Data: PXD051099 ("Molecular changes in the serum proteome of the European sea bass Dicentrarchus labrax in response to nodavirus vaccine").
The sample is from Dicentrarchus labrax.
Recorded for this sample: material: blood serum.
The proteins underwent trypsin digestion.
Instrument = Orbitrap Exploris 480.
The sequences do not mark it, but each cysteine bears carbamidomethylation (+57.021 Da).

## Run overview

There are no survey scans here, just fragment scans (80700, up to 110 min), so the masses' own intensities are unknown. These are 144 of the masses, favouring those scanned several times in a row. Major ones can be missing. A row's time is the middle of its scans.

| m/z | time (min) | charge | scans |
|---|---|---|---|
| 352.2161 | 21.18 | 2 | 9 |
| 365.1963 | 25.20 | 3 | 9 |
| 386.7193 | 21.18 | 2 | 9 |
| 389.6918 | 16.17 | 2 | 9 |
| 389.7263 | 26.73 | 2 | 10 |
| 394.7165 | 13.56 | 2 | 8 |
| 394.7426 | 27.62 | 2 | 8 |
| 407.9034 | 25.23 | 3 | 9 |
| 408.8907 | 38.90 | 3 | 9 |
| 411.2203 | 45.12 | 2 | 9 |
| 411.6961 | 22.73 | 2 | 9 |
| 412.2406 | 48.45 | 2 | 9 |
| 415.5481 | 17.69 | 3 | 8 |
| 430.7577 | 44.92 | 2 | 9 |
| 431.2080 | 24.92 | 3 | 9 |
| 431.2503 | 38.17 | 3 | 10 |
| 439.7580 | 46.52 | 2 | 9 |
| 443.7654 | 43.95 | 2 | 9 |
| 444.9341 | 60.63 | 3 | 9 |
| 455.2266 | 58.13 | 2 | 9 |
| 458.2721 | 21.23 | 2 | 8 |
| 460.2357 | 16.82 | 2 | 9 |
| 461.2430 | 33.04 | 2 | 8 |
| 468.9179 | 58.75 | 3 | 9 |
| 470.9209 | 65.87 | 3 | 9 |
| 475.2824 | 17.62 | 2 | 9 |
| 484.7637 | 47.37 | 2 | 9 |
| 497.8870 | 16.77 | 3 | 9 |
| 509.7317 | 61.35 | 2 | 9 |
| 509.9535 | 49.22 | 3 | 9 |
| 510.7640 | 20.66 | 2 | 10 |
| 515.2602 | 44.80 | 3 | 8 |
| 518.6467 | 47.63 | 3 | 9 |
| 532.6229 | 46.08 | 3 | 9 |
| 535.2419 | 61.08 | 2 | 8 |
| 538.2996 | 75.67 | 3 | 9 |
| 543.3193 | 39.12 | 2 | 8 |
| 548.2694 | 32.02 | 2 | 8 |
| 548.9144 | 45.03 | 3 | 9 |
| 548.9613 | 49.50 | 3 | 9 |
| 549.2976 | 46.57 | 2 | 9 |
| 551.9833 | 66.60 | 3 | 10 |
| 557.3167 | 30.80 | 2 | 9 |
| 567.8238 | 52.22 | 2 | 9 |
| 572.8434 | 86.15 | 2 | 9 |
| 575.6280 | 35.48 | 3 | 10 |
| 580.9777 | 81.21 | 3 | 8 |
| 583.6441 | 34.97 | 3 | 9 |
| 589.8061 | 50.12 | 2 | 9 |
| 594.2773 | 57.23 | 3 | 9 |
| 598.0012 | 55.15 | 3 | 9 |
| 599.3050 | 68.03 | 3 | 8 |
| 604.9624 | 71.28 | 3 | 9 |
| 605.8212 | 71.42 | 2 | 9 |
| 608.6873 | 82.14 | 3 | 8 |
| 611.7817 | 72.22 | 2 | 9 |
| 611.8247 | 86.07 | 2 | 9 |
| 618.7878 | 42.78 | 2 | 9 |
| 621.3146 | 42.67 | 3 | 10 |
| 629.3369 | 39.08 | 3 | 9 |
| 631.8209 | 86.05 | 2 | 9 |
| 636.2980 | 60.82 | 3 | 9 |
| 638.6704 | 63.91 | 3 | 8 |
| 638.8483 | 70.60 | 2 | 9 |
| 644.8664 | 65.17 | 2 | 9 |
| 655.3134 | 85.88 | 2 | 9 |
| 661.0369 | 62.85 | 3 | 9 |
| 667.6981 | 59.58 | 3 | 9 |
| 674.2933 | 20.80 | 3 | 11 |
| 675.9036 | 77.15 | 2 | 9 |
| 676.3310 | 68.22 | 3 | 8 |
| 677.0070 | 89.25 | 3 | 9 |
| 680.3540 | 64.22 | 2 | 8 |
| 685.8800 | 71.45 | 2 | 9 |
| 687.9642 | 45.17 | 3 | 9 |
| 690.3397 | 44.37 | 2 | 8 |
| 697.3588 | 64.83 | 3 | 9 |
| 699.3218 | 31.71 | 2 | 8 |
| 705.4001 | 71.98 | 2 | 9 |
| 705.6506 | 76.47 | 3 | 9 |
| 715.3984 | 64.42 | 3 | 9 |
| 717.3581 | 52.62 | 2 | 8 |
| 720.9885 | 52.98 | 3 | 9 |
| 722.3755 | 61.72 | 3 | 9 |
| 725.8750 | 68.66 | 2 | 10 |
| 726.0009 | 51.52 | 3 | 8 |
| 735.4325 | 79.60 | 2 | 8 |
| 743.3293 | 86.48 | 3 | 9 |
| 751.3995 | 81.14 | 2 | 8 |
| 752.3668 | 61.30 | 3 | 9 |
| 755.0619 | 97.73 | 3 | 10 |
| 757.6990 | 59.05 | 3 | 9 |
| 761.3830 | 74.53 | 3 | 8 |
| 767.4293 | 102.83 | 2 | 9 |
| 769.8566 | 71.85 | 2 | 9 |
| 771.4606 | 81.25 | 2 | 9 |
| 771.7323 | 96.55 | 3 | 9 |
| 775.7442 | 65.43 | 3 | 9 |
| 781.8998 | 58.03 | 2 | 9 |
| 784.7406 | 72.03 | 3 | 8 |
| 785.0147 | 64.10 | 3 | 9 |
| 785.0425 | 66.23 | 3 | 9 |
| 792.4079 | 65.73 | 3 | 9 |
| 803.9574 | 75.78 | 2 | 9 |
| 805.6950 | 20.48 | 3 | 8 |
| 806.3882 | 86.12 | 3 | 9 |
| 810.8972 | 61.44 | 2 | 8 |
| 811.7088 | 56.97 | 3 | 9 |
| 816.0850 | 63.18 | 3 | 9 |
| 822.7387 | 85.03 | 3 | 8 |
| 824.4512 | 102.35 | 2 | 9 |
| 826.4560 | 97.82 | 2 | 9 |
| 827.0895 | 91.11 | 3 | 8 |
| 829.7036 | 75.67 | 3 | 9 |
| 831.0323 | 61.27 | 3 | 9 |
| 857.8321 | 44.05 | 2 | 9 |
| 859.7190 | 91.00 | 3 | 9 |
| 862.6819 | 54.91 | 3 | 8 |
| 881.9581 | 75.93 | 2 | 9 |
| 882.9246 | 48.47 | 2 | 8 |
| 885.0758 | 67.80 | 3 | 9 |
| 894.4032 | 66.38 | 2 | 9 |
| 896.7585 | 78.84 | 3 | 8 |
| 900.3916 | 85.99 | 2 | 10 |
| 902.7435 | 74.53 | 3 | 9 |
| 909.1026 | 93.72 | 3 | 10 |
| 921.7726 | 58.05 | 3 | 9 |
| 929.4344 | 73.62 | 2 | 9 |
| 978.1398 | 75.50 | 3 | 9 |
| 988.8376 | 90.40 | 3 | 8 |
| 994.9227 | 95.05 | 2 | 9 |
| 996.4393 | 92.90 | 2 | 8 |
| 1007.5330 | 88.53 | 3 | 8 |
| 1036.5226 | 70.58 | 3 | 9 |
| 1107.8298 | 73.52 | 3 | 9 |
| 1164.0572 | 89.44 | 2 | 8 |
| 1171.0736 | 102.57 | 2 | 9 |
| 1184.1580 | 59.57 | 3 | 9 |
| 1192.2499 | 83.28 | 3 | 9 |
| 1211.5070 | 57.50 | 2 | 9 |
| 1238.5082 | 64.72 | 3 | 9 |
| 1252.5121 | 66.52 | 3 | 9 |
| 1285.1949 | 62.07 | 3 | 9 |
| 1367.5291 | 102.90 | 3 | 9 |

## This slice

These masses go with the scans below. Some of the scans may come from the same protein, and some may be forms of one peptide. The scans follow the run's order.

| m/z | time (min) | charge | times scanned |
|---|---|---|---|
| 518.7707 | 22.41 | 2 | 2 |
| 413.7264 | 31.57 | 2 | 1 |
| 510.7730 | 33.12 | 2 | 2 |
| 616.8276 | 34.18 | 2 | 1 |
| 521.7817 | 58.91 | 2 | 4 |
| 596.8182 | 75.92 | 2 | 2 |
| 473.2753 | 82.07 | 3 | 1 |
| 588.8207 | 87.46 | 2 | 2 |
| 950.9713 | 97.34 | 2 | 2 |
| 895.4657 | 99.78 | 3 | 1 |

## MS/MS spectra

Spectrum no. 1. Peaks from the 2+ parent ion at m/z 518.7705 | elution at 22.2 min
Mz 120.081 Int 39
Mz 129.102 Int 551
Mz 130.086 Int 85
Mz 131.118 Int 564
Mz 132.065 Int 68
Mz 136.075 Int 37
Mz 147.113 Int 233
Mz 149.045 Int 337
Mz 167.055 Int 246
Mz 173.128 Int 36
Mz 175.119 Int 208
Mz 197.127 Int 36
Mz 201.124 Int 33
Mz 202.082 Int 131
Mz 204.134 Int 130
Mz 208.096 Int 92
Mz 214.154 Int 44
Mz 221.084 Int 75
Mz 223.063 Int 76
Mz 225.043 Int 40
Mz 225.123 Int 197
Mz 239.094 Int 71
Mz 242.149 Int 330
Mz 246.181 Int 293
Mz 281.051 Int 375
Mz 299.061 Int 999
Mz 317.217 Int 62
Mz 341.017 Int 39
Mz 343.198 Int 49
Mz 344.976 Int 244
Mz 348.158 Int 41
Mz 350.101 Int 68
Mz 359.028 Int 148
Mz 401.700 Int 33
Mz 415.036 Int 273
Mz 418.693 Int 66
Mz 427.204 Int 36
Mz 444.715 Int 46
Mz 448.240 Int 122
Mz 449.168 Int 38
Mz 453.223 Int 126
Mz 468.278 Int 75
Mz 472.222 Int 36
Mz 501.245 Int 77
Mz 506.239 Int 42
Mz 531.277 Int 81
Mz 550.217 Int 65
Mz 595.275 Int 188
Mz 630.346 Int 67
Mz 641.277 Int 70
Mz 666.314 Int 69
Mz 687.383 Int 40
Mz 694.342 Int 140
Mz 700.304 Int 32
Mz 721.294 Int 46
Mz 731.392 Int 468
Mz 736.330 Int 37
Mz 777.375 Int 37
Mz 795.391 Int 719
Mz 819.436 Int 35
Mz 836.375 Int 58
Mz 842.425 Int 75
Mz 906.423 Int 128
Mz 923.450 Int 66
Best match: LQTVM(ox)SDVK
Estimated confidence: 99%
From: Vitellogenin domain-containing protein (apobb.1, A0A8C4GX89)
Peak assignments: y1 (147.113); y2 (246.181); y4 (448.240); y5 (595.275); y6 (694.342); y7 (795.391); y8 (923.450); b2 (242.149); b3 (343.198); y1-H2O (129.102); y1-NH3 (130.086); y5-CH4SO (531.277); y6-CH4SO (630.346); y7-CH4SO (731.392); y7-H2O (777.375); y8-NH3 (906.423); y8-H2O++ (453.223); b2-NH3 (225.123); a2 (214.154); internal TVM(ox) (348.158); internal M(ox)SD (350.101); internal VM(ox)SD (449.168)

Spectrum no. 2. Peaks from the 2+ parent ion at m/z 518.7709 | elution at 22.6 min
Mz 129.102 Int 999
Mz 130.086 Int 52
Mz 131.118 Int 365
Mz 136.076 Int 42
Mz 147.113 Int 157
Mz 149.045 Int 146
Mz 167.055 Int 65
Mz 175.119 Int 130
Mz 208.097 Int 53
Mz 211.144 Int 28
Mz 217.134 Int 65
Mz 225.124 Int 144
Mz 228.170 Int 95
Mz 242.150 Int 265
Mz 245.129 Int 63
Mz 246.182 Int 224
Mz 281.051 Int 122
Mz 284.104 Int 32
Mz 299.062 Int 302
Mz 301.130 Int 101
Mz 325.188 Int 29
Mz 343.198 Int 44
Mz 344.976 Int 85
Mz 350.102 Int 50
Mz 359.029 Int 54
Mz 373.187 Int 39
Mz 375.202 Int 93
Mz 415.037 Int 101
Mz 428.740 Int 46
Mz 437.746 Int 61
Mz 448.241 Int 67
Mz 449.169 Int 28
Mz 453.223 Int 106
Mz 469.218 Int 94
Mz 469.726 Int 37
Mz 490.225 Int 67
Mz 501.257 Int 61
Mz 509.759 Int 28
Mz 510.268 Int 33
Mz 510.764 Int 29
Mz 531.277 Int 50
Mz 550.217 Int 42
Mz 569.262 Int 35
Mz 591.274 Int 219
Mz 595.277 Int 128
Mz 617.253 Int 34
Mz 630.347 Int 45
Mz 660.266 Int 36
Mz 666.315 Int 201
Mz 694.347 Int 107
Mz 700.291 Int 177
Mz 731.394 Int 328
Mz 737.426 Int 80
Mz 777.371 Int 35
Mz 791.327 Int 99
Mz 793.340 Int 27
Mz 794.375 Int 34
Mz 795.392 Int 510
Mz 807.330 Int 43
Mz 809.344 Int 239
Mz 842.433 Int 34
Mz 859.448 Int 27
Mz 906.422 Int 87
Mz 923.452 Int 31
The same precursor as scan 1 and at about the same time. Shared peaks include scan 1's b3, y1, y2, y4, y5, y6, y7 and y8.
Best match: LQTVM(ox)SDVK
Estimated confidence: 99%
From: Vitellogenin domain-containing protein (apobb.1, A0A8C4GX89)
Peak assignments: y1 (147.113); y2 (246.182); y4 (448.241); y5 (595.277); y6 (694.347); y7 (795.392); y8 (923.452); b2 (242.150); b3 (343.198); y1-H2O (129.102); y1-NH3 (130.086); y2-H2O (228.170); y5-CH4SO (531.277); y6-CH4SO (630.347); y7-CH4SO (731.394); y8-CH4SO (859.448); y8-NH3 (906.422); y8-H2O++ (453.223); b2-NH3 (225.124); b3-H2O (325.188); internal M(ox)SD (350.102); internal VM(ox)SD (449.169)

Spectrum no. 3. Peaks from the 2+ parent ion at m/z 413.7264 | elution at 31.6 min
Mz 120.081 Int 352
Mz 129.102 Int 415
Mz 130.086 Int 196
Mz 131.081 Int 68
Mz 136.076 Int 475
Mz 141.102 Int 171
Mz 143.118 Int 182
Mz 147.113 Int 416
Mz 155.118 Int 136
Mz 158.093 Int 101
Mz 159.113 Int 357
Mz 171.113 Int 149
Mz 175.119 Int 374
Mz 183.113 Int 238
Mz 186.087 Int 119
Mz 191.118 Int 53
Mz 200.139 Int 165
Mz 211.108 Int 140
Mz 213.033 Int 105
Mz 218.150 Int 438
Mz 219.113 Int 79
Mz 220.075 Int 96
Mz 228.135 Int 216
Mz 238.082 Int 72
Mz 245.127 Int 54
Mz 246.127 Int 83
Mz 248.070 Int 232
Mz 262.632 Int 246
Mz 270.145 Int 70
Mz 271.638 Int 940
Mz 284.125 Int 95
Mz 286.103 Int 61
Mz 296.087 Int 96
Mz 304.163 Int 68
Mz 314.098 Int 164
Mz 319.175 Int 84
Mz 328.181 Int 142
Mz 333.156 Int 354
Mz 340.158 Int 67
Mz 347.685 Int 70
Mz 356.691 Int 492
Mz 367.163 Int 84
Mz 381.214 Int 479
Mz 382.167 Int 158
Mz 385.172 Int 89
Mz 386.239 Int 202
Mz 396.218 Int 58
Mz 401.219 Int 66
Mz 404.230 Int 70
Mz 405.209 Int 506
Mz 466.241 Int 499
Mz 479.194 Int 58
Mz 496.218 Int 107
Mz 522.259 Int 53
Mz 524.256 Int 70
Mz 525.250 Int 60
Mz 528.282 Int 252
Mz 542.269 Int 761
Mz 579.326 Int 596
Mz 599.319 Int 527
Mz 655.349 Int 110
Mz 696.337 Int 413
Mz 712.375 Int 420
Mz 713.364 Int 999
Best match: INAFYAK
Estimated confidence: 99%
From: Vitellogenin domain-containing protein (apobb.1, A0A8C4GX89)
Peak assignments: y1 (147.113); y2 (218.150); y3 (381.214); y4 (528.282); y5 (599.319); y6 (713.364); b2 (228.135); y1-H2O (129.102); y1-NH3 (130.086); y6-NH3 (696.337); b2-NH3 (211.108); a2 (200.139); precursor-NH3++ (405.209); internal NAF (333.156); internal NAFY (496.218); imm(F) (120.081); imm(Y) (136.076)

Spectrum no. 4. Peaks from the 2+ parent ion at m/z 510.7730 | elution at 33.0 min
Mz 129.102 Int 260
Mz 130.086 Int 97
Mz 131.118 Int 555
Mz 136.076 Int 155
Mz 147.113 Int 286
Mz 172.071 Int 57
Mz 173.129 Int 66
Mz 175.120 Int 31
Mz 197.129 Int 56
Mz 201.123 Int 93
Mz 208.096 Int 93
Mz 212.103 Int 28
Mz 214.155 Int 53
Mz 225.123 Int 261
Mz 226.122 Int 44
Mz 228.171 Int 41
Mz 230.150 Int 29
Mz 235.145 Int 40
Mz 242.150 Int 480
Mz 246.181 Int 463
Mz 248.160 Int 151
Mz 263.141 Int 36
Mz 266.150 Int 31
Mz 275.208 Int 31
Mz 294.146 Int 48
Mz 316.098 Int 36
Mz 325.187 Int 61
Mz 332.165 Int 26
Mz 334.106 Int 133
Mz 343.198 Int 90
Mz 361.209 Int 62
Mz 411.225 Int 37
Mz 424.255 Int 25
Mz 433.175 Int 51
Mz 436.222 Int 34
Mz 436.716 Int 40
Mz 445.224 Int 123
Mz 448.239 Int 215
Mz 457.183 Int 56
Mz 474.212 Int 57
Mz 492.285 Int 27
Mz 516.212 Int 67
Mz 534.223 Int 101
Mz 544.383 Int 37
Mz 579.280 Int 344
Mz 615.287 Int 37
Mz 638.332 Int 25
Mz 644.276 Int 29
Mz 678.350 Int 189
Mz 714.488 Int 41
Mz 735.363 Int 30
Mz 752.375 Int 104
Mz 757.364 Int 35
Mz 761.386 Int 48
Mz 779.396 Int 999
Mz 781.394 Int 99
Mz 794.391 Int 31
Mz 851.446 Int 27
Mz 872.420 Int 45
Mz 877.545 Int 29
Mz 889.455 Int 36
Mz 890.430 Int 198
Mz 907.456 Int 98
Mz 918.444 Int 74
Compared with scan 1, the neutral mass is about 15.99 Da lighter. Recurring here: scan 1's b2, b3, y1, y2 and y4. Shifted by that mass: scan 1's y5 to 579.280, y6 to 678.350, y7 to 779.396, y8 to 907.456.
Best match: LQTVMSDVK
Estimated confidence: 99%
From: Vitellogenin domain-containing protein (apobb.1, A0A8C4GX89)
Peak assignments: y1 (147.113); y2 (246.181); y3 (361.209); y4 (448.239); y5 (579.280); y6 (678.350); y7 (779.396); y8 (907.456); b2 (242.150); b3 (343.198); y1-H2O (129.102); y1-NH3 (130.086); y2-H2O (228.171); y7-H2O (761.386); y8-NH3 (890.430); y8-H2O++ (445.224); b2-NH3 (225.123); b3-H2O (325.187); b4-H2O (424.255); a2 (214.155); internal TV-CO (173.129); internal TV (201.123); internal MSD-H2O (316.098); internal TVM (332.165); internal MSD (334.106); internal VMSD (433.175)

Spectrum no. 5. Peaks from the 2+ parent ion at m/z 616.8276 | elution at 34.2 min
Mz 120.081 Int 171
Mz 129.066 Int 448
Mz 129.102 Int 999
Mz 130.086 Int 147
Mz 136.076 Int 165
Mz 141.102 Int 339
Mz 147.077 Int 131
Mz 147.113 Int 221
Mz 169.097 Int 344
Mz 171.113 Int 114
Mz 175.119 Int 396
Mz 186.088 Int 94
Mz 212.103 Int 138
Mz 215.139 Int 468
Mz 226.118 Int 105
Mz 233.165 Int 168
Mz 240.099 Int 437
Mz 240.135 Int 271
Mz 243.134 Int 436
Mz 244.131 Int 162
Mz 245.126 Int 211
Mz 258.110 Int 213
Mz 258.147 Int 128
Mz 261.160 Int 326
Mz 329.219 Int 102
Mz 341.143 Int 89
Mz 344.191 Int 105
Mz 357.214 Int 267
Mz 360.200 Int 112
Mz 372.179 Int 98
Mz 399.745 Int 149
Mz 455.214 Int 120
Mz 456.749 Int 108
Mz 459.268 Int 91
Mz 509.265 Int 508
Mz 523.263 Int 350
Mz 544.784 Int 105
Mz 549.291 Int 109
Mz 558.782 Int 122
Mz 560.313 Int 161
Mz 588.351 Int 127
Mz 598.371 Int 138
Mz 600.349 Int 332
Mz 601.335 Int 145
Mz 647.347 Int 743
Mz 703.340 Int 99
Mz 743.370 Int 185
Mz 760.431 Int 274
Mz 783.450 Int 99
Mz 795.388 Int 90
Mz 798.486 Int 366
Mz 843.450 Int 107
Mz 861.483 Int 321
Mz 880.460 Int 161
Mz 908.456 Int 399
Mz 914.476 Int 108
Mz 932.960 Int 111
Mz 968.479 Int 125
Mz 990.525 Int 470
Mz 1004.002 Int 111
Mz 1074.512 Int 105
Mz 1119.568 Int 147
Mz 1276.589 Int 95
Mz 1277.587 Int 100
Best match: IEETISTVANR
Estimated confidence: 99%
From: Vitellogenin domain-containing protein (apobb.1, A0A8C4GX89)
Peak assignments: y1 (175.119); y3 (360.200); y4 (459.268); y5 (560.313); y6 (647.347); y7 (760.431); y8 (861.483); y9 (990.525); y10 (1119.568); b2 (243.134); b3 (372.179); b4-H2O (455.214); a2 (215.139)

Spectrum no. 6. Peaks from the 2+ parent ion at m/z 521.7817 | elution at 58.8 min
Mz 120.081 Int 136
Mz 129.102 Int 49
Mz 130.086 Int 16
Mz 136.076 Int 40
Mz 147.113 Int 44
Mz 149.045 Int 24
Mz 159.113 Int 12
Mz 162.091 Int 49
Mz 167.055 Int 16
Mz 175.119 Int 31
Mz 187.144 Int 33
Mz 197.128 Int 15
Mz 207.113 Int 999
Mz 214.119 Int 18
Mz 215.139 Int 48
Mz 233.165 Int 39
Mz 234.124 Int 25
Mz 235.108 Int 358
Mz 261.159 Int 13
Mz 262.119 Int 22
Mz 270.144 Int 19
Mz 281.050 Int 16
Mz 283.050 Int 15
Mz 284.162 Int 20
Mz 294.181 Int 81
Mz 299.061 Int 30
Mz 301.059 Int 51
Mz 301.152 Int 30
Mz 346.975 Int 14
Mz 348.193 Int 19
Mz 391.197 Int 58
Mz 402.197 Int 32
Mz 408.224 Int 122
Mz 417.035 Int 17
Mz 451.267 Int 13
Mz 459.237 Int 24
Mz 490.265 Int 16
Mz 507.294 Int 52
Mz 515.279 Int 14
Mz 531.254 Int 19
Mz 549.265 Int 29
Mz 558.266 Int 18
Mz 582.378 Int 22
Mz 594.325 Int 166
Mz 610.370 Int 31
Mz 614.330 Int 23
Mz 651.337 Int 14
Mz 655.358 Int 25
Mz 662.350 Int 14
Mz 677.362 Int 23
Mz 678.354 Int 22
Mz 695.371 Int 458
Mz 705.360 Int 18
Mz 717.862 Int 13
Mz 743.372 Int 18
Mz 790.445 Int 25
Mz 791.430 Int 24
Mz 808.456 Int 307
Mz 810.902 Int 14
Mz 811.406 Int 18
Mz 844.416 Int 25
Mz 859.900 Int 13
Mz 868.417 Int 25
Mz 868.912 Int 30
Best match: SFITSVNFK
Estimated confidence: 99%
From: Vitellogenin domain-containing protein (apobb.1, A0A8C4GX89)
Peak assignments: y1 (147.113); y2 (294.181); y3 (408.224); y4 (507.294); y5 (594.325); y6 (695.371); y7 (808.456); b2 (235.108); b3 (348.193); y1-H2O (129.102); y1-NH3 (130.086); y3-NH3 (391.197); y4-NH3 (490.265); y6-H2O (677.362); y7-H2O (790.445); y7-NH3 (791.430); a2 (207.113); internal IT-CO (187.144); internal IT-H2O (197.128); internal VN (214.119); internal IT (215.139); internal FI-CO (233.165); internal NF-CO (234.124); internal FI (261.159); internal NF (262.119); internal SVN (301.152); internal TSVN (402.197); imm(F) (120.081)

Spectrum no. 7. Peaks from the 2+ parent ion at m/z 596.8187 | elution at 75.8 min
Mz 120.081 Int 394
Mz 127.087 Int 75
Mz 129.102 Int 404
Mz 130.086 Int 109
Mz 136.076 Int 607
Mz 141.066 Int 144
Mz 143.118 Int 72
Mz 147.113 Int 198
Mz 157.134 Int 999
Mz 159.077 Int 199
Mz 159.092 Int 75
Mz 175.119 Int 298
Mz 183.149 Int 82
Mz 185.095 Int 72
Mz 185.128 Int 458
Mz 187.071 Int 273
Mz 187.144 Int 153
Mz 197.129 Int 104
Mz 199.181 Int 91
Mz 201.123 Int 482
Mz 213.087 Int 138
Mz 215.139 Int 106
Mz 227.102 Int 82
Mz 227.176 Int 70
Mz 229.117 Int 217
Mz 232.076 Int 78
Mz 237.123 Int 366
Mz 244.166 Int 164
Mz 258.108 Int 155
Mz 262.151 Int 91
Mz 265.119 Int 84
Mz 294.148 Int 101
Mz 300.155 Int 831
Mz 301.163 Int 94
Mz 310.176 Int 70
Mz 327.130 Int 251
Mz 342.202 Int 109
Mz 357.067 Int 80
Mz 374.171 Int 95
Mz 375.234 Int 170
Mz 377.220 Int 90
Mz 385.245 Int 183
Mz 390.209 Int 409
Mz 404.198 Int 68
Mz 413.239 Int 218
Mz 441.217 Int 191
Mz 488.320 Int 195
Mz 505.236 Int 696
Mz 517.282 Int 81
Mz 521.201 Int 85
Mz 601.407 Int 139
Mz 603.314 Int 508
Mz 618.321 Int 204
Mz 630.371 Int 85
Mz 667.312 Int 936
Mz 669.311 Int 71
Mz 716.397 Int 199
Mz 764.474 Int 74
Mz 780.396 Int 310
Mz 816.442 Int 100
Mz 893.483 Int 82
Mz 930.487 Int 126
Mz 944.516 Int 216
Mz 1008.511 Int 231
Best match: ALDILPEFM(ox)K
Estimated confidence: 99%
From: Vitellogenin domain-containing protein (apobb.1, A0A8C4GX89)
Peak assignments: y1 (147.113); y2 (294.148); y3 (441.217); y5 (667.312); y6 (780.396); y7 (893.483); y8 (1008.511); b2 (185.128); b3 (300.155); b4 (413.239); y1-H2O (129.102); y1-NH3 (130.086); y3-CH4SO (377.220); y5-CH4SO (603.314); y6-CH4SO (716.397); a2 (157.134); a4 (385.245); internal LDI (342.202); internal PEF (374.171); imm(F) (120.081)

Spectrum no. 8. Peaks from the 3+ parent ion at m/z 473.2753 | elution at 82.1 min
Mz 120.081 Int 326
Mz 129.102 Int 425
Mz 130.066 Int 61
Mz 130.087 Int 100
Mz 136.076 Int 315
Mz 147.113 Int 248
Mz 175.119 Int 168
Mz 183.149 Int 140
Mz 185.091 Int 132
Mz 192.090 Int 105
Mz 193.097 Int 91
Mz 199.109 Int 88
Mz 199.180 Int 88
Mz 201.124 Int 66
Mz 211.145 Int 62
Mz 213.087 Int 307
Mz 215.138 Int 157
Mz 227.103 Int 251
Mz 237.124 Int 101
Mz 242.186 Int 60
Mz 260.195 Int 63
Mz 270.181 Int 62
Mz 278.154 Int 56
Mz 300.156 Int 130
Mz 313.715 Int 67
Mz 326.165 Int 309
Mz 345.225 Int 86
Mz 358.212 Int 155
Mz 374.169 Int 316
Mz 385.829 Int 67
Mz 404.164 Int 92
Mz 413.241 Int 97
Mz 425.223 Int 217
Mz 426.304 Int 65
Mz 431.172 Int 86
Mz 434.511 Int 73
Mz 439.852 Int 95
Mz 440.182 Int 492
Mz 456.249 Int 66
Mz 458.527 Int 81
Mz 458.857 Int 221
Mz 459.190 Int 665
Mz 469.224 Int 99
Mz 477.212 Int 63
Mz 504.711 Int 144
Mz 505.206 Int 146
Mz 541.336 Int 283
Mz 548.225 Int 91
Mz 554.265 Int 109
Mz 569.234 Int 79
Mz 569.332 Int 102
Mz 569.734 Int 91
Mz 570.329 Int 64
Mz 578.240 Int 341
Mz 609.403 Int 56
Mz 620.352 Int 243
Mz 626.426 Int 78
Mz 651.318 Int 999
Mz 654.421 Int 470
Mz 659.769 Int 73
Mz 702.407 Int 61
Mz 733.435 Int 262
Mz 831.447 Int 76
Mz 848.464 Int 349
Best match: LKALDILPEFMK
Estimated confidence: 99%
From: Vitellogenin domain-containing protein (apobb.1, A0A8C4GX89)
Peak assignments: y1 (147.113); y2 (278.154); y3 (425.223); y4 (554.265); y5 (651.318); y5++ (326.165); b2 (242.186); b4 (426.304); b5 (541.336); b6 (654.421); y1-H2O (129.102); y1-NH3 (130.087); a6 (626.426); internal ALD (300.156); internal PEF (374.169); internal ALDI (413.241); imm(F) (120.081)

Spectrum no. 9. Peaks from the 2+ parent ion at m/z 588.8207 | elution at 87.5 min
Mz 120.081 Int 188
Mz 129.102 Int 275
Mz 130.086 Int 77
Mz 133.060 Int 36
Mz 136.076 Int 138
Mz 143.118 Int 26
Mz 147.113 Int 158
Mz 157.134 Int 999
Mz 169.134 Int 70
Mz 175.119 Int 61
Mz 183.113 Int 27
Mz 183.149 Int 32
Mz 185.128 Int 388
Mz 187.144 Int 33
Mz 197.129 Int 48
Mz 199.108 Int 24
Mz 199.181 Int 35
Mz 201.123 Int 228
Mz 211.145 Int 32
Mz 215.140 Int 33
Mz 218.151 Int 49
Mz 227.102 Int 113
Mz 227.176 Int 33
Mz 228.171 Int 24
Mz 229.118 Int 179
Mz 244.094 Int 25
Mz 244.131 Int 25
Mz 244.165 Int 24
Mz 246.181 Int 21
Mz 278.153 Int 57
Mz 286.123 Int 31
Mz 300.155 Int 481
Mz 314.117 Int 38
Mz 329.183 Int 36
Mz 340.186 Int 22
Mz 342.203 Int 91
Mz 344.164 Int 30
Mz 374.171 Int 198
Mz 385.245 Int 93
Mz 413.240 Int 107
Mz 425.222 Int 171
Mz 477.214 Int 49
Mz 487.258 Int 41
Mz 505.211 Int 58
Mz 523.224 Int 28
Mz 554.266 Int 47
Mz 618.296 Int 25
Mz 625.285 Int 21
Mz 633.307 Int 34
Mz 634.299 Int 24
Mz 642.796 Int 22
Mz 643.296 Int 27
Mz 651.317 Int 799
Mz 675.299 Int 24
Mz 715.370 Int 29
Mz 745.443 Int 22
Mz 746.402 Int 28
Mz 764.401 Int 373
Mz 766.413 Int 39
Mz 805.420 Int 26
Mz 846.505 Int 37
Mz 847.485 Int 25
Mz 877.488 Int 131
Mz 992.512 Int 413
Against scan 7, this peptide measures about 16.00 Da lighter. Shared peaks include scan 7's b2, b3, b4 and y1. Moved by the same mass: scan 7's y2 to 278.153, y3 to 425.222, y5 to 651.317, y6 to 764.401, y7 to 877.488.
Best match: ALDILPEFMK
Estimated confidence: 99%
From: Vitellogenin domain-containing protein (apobb.1, A0A8C4GX89)
Peak assignments: y1 (147.113); y2 (278.153); y3 (425.222); y4 (554.266); y5 (651.317); y6 (764.401); y7 (877.488); y8 (992.512); b2 (185.128); b3 (300.155); b4 (413.240); y1-H2O (129.102); y1-NH3 (130.086); y5-H2O (633.307); a2 (157.134); a4 (385.245); internal LP-CO (183.149); internal PE-CO (199.108); internal IL-CO (199.181); internal LD-CO (201.123); internal LP (211.145); internal PE (227.102); internal IL (227.176); internal LD (229.118); internal LPE (340.186); internal LDI (342.203); internal PEF (374.171); internal LPEF (487.258); internal PEFM (505.211); imm(F) (120.081)

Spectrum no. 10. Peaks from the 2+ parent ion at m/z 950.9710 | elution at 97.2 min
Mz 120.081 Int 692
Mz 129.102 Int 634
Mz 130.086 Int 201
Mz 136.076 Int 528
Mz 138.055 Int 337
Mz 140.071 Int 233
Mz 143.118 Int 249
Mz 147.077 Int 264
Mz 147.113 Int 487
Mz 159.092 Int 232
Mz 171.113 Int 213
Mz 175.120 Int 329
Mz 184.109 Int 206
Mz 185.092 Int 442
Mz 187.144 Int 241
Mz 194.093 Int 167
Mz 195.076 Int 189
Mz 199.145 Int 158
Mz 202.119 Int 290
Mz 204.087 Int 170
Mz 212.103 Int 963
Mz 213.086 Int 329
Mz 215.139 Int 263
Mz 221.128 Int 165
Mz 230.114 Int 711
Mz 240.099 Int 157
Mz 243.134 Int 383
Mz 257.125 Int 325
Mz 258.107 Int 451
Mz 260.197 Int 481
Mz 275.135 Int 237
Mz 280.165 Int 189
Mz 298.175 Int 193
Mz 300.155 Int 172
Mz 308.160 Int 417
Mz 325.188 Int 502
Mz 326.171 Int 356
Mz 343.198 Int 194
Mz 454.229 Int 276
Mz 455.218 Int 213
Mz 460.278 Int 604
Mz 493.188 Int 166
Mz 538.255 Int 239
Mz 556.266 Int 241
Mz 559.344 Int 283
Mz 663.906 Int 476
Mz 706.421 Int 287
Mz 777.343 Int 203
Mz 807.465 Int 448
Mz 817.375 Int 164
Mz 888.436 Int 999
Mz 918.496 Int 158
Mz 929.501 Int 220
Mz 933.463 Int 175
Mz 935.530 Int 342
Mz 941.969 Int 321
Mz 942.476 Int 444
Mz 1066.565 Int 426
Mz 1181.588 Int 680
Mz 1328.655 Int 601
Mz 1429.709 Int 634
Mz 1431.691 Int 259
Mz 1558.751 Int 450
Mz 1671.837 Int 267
Best match: QTIETFDMQTFVAELK
Estimated confidence: 99%
From: Vitellogenin domain-containing protein (apobb.1, A0A8C4GX89)
Peak assignments: y1 (147.113); y2 (260.197); y4 (460.278); y5 (559.344); y6 (706.421); y7 (807.465); y8 (935.530); y9 (1066.565); y10 (1181.588); y11 (1328.655); y12 (1429.709); y13 (1558.751); y14 (1671.837); b2 (230.114); b3 (343.198); y1-H2O (129.102); y1-NH3 (130.086); y8-NH3 (918.496); b2-H2O (212.103); b2-NH3 (213.086); b3-H2O (325.188); b3-NH3 (326.171); b4-H2O (454.229); b4-NH3 (455.218); b5-NH3 (556.266); b7-H2O (817.375); a2 (202.119); precursor-H2O++ (941.969); internal VA-CO (143.118); internal VA (171.113); internal TI-CO (187.144); internal TI (215.139); internal IE (243.134); internal VAE (300.155); imm(F) (120.081); precursor-H2O++ 13C (942.476)

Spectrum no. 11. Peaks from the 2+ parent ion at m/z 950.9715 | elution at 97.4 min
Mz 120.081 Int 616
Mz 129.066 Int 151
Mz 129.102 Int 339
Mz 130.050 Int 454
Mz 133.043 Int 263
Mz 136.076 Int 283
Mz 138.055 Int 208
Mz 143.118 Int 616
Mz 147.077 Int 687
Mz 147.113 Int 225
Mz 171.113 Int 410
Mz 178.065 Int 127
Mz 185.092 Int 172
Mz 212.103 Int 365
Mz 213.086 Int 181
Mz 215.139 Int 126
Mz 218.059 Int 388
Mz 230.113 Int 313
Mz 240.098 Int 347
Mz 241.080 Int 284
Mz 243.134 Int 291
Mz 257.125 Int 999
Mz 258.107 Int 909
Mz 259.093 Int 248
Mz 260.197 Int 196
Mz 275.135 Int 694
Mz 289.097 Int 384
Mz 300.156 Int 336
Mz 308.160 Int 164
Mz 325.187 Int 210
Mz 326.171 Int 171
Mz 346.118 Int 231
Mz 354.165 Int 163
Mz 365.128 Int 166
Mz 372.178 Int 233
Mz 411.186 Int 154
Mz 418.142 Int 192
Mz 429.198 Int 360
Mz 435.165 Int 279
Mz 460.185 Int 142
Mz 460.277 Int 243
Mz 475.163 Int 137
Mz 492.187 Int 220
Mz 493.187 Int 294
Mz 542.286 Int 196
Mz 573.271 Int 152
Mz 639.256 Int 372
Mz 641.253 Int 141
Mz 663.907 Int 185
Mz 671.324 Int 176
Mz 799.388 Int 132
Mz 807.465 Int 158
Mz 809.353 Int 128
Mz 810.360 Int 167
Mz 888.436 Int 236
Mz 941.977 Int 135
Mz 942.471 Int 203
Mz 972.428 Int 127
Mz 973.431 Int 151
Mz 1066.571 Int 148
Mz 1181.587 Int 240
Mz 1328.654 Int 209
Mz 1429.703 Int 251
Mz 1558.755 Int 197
Same precursor as scan 10 and at about the same time. Recurring here: that scan's y1, y2, y4, y7, y10, y11, y12 and y13.
Best match: QTIETFDMQTFVAELK
Estimated confidence: 99%
From: Vitellogenin domain-containing protein (apobb.1, A0A8C4GX89)
Peak assignments: y1 (147.113); y2 (260.197); y4 (460.277); y7 (807.465); y10 (1181.587); y11 (1328.654); y12 (1429.703); y13 (1558.755); b2 (230.113); y1-H2O (129.102); b2-H2O (212.103); b2-NH3 (213.086); b3-H2O (325.187); b3-NH3 (326.171); internal VAE (300.156); imm(F) (120.081)

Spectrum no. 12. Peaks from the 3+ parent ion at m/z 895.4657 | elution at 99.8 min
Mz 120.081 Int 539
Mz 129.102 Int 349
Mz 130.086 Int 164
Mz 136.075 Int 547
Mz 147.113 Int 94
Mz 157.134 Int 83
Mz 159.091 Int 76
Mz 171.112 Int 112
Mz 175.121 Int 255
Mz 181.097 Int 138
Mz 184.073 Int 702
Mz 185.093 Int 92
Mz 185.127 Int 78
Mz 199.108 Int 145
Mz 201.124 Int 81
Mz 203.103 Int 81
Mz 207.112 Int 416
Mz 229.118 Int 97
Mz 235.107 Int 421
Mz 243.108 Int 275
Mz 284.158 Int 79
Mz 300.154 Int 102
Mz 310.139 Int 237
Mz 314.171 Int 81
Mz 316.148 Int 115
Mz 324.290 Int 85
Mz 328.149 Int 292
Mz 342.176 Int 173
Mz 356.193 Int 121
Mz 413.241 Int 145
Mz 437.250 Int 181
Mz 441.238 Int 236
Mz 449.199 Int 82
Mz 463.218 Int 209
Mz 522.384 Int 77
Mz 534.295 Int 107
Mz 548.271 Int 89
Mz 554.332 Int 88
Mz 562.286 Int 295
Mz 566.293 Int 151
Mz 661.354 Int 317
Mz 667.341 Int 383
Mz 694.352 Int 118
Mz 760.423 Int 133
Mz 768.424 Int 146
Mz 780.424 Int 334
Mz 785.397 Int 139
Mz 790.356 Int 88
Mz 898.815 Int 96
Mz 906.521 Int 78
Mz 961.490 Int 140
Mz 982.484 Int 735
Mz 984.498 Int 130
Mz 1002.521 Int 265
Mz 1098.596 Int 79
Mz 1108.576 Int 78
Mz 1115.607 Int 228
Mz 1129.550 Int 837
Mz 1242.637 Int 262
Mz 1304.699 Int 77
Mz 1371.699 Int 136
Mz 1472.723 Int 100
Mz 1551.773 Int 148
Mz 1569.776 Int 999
Best match: AYIDVVVNQIPTEIFSDITEYVR
Estimated confidence: 99%
From: Vitellogenin domain-containing protein (apobb.1, A0A8C4GX89)
Peak assignments: y1 (175.121); y3 (437.250); y4 (566.293); y5 (667.341); y6 (780.424); y8 (982.484); y9 (1129.550); y10 (1242.637); y12 (1472.723); y13 (1569.776); y13++ (785.397); b2 (235.107); b4 (463.218); b5 (562.286); b6 (661.354); b7 (760.423); b9 (1002.521); b10 (1115.607); y13-H2O (1551.773); a2 (207.112); a5 (534.295); internal PT-CO (171.112); internal PT-H2O (181.097); internal PT (199.108); internal ID-CO (201.124); internal ID (229.118); internal NQ (243.108); internal PTE-H2O (310.139); internal DVV (314.171); internal SDI (316.148); internal PTE (328.149); internal VNQ (342.176); internal NQI (356.193); internal DVVV (413.241); imm(F) (120.081); imm(Y) (136.075)

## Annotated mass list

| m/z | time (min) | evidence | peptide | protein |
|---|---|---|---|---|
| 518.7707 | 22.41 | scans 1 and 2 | LQTVM(ox)SDVK | apobb.1 |
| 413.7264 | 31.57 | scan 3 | INAFYAK | apobb.1 |
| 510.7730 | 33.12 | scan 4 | LQTVMSDVK | apobb.1 |
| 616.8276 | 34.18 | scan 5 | IEETISTVANR | apobb.1 |
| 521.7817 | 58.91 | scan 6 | SFITSVNFK | apobb.1 |
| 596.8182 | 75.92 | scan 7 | ALDILPEFM(ox)K | apobb.1 |
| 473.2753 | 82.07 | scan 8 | LKALDILPEFMK | apobb.1 |
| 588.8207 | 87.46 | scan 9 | ALDILPEFMK | apobb.1 |
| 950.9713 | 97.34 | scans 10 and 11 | QTIETFDMQTFVAELK | apobb.1 |
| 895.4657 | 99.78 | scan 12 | AYIDVVVNQIPTEIFSDITEYVR | apobb.1 |

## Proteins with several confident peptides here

- Scans 1, 2, 3, 4, 5, 6, 7, 8, 9, 10, 11 and 12: 8 peptides of Vitellogenin domain-containing protein (apobb.1, A0A8C4GX89). These scans cover residues 2122-2178, 2190-2196 and 2226-2248 of its 3807 residues.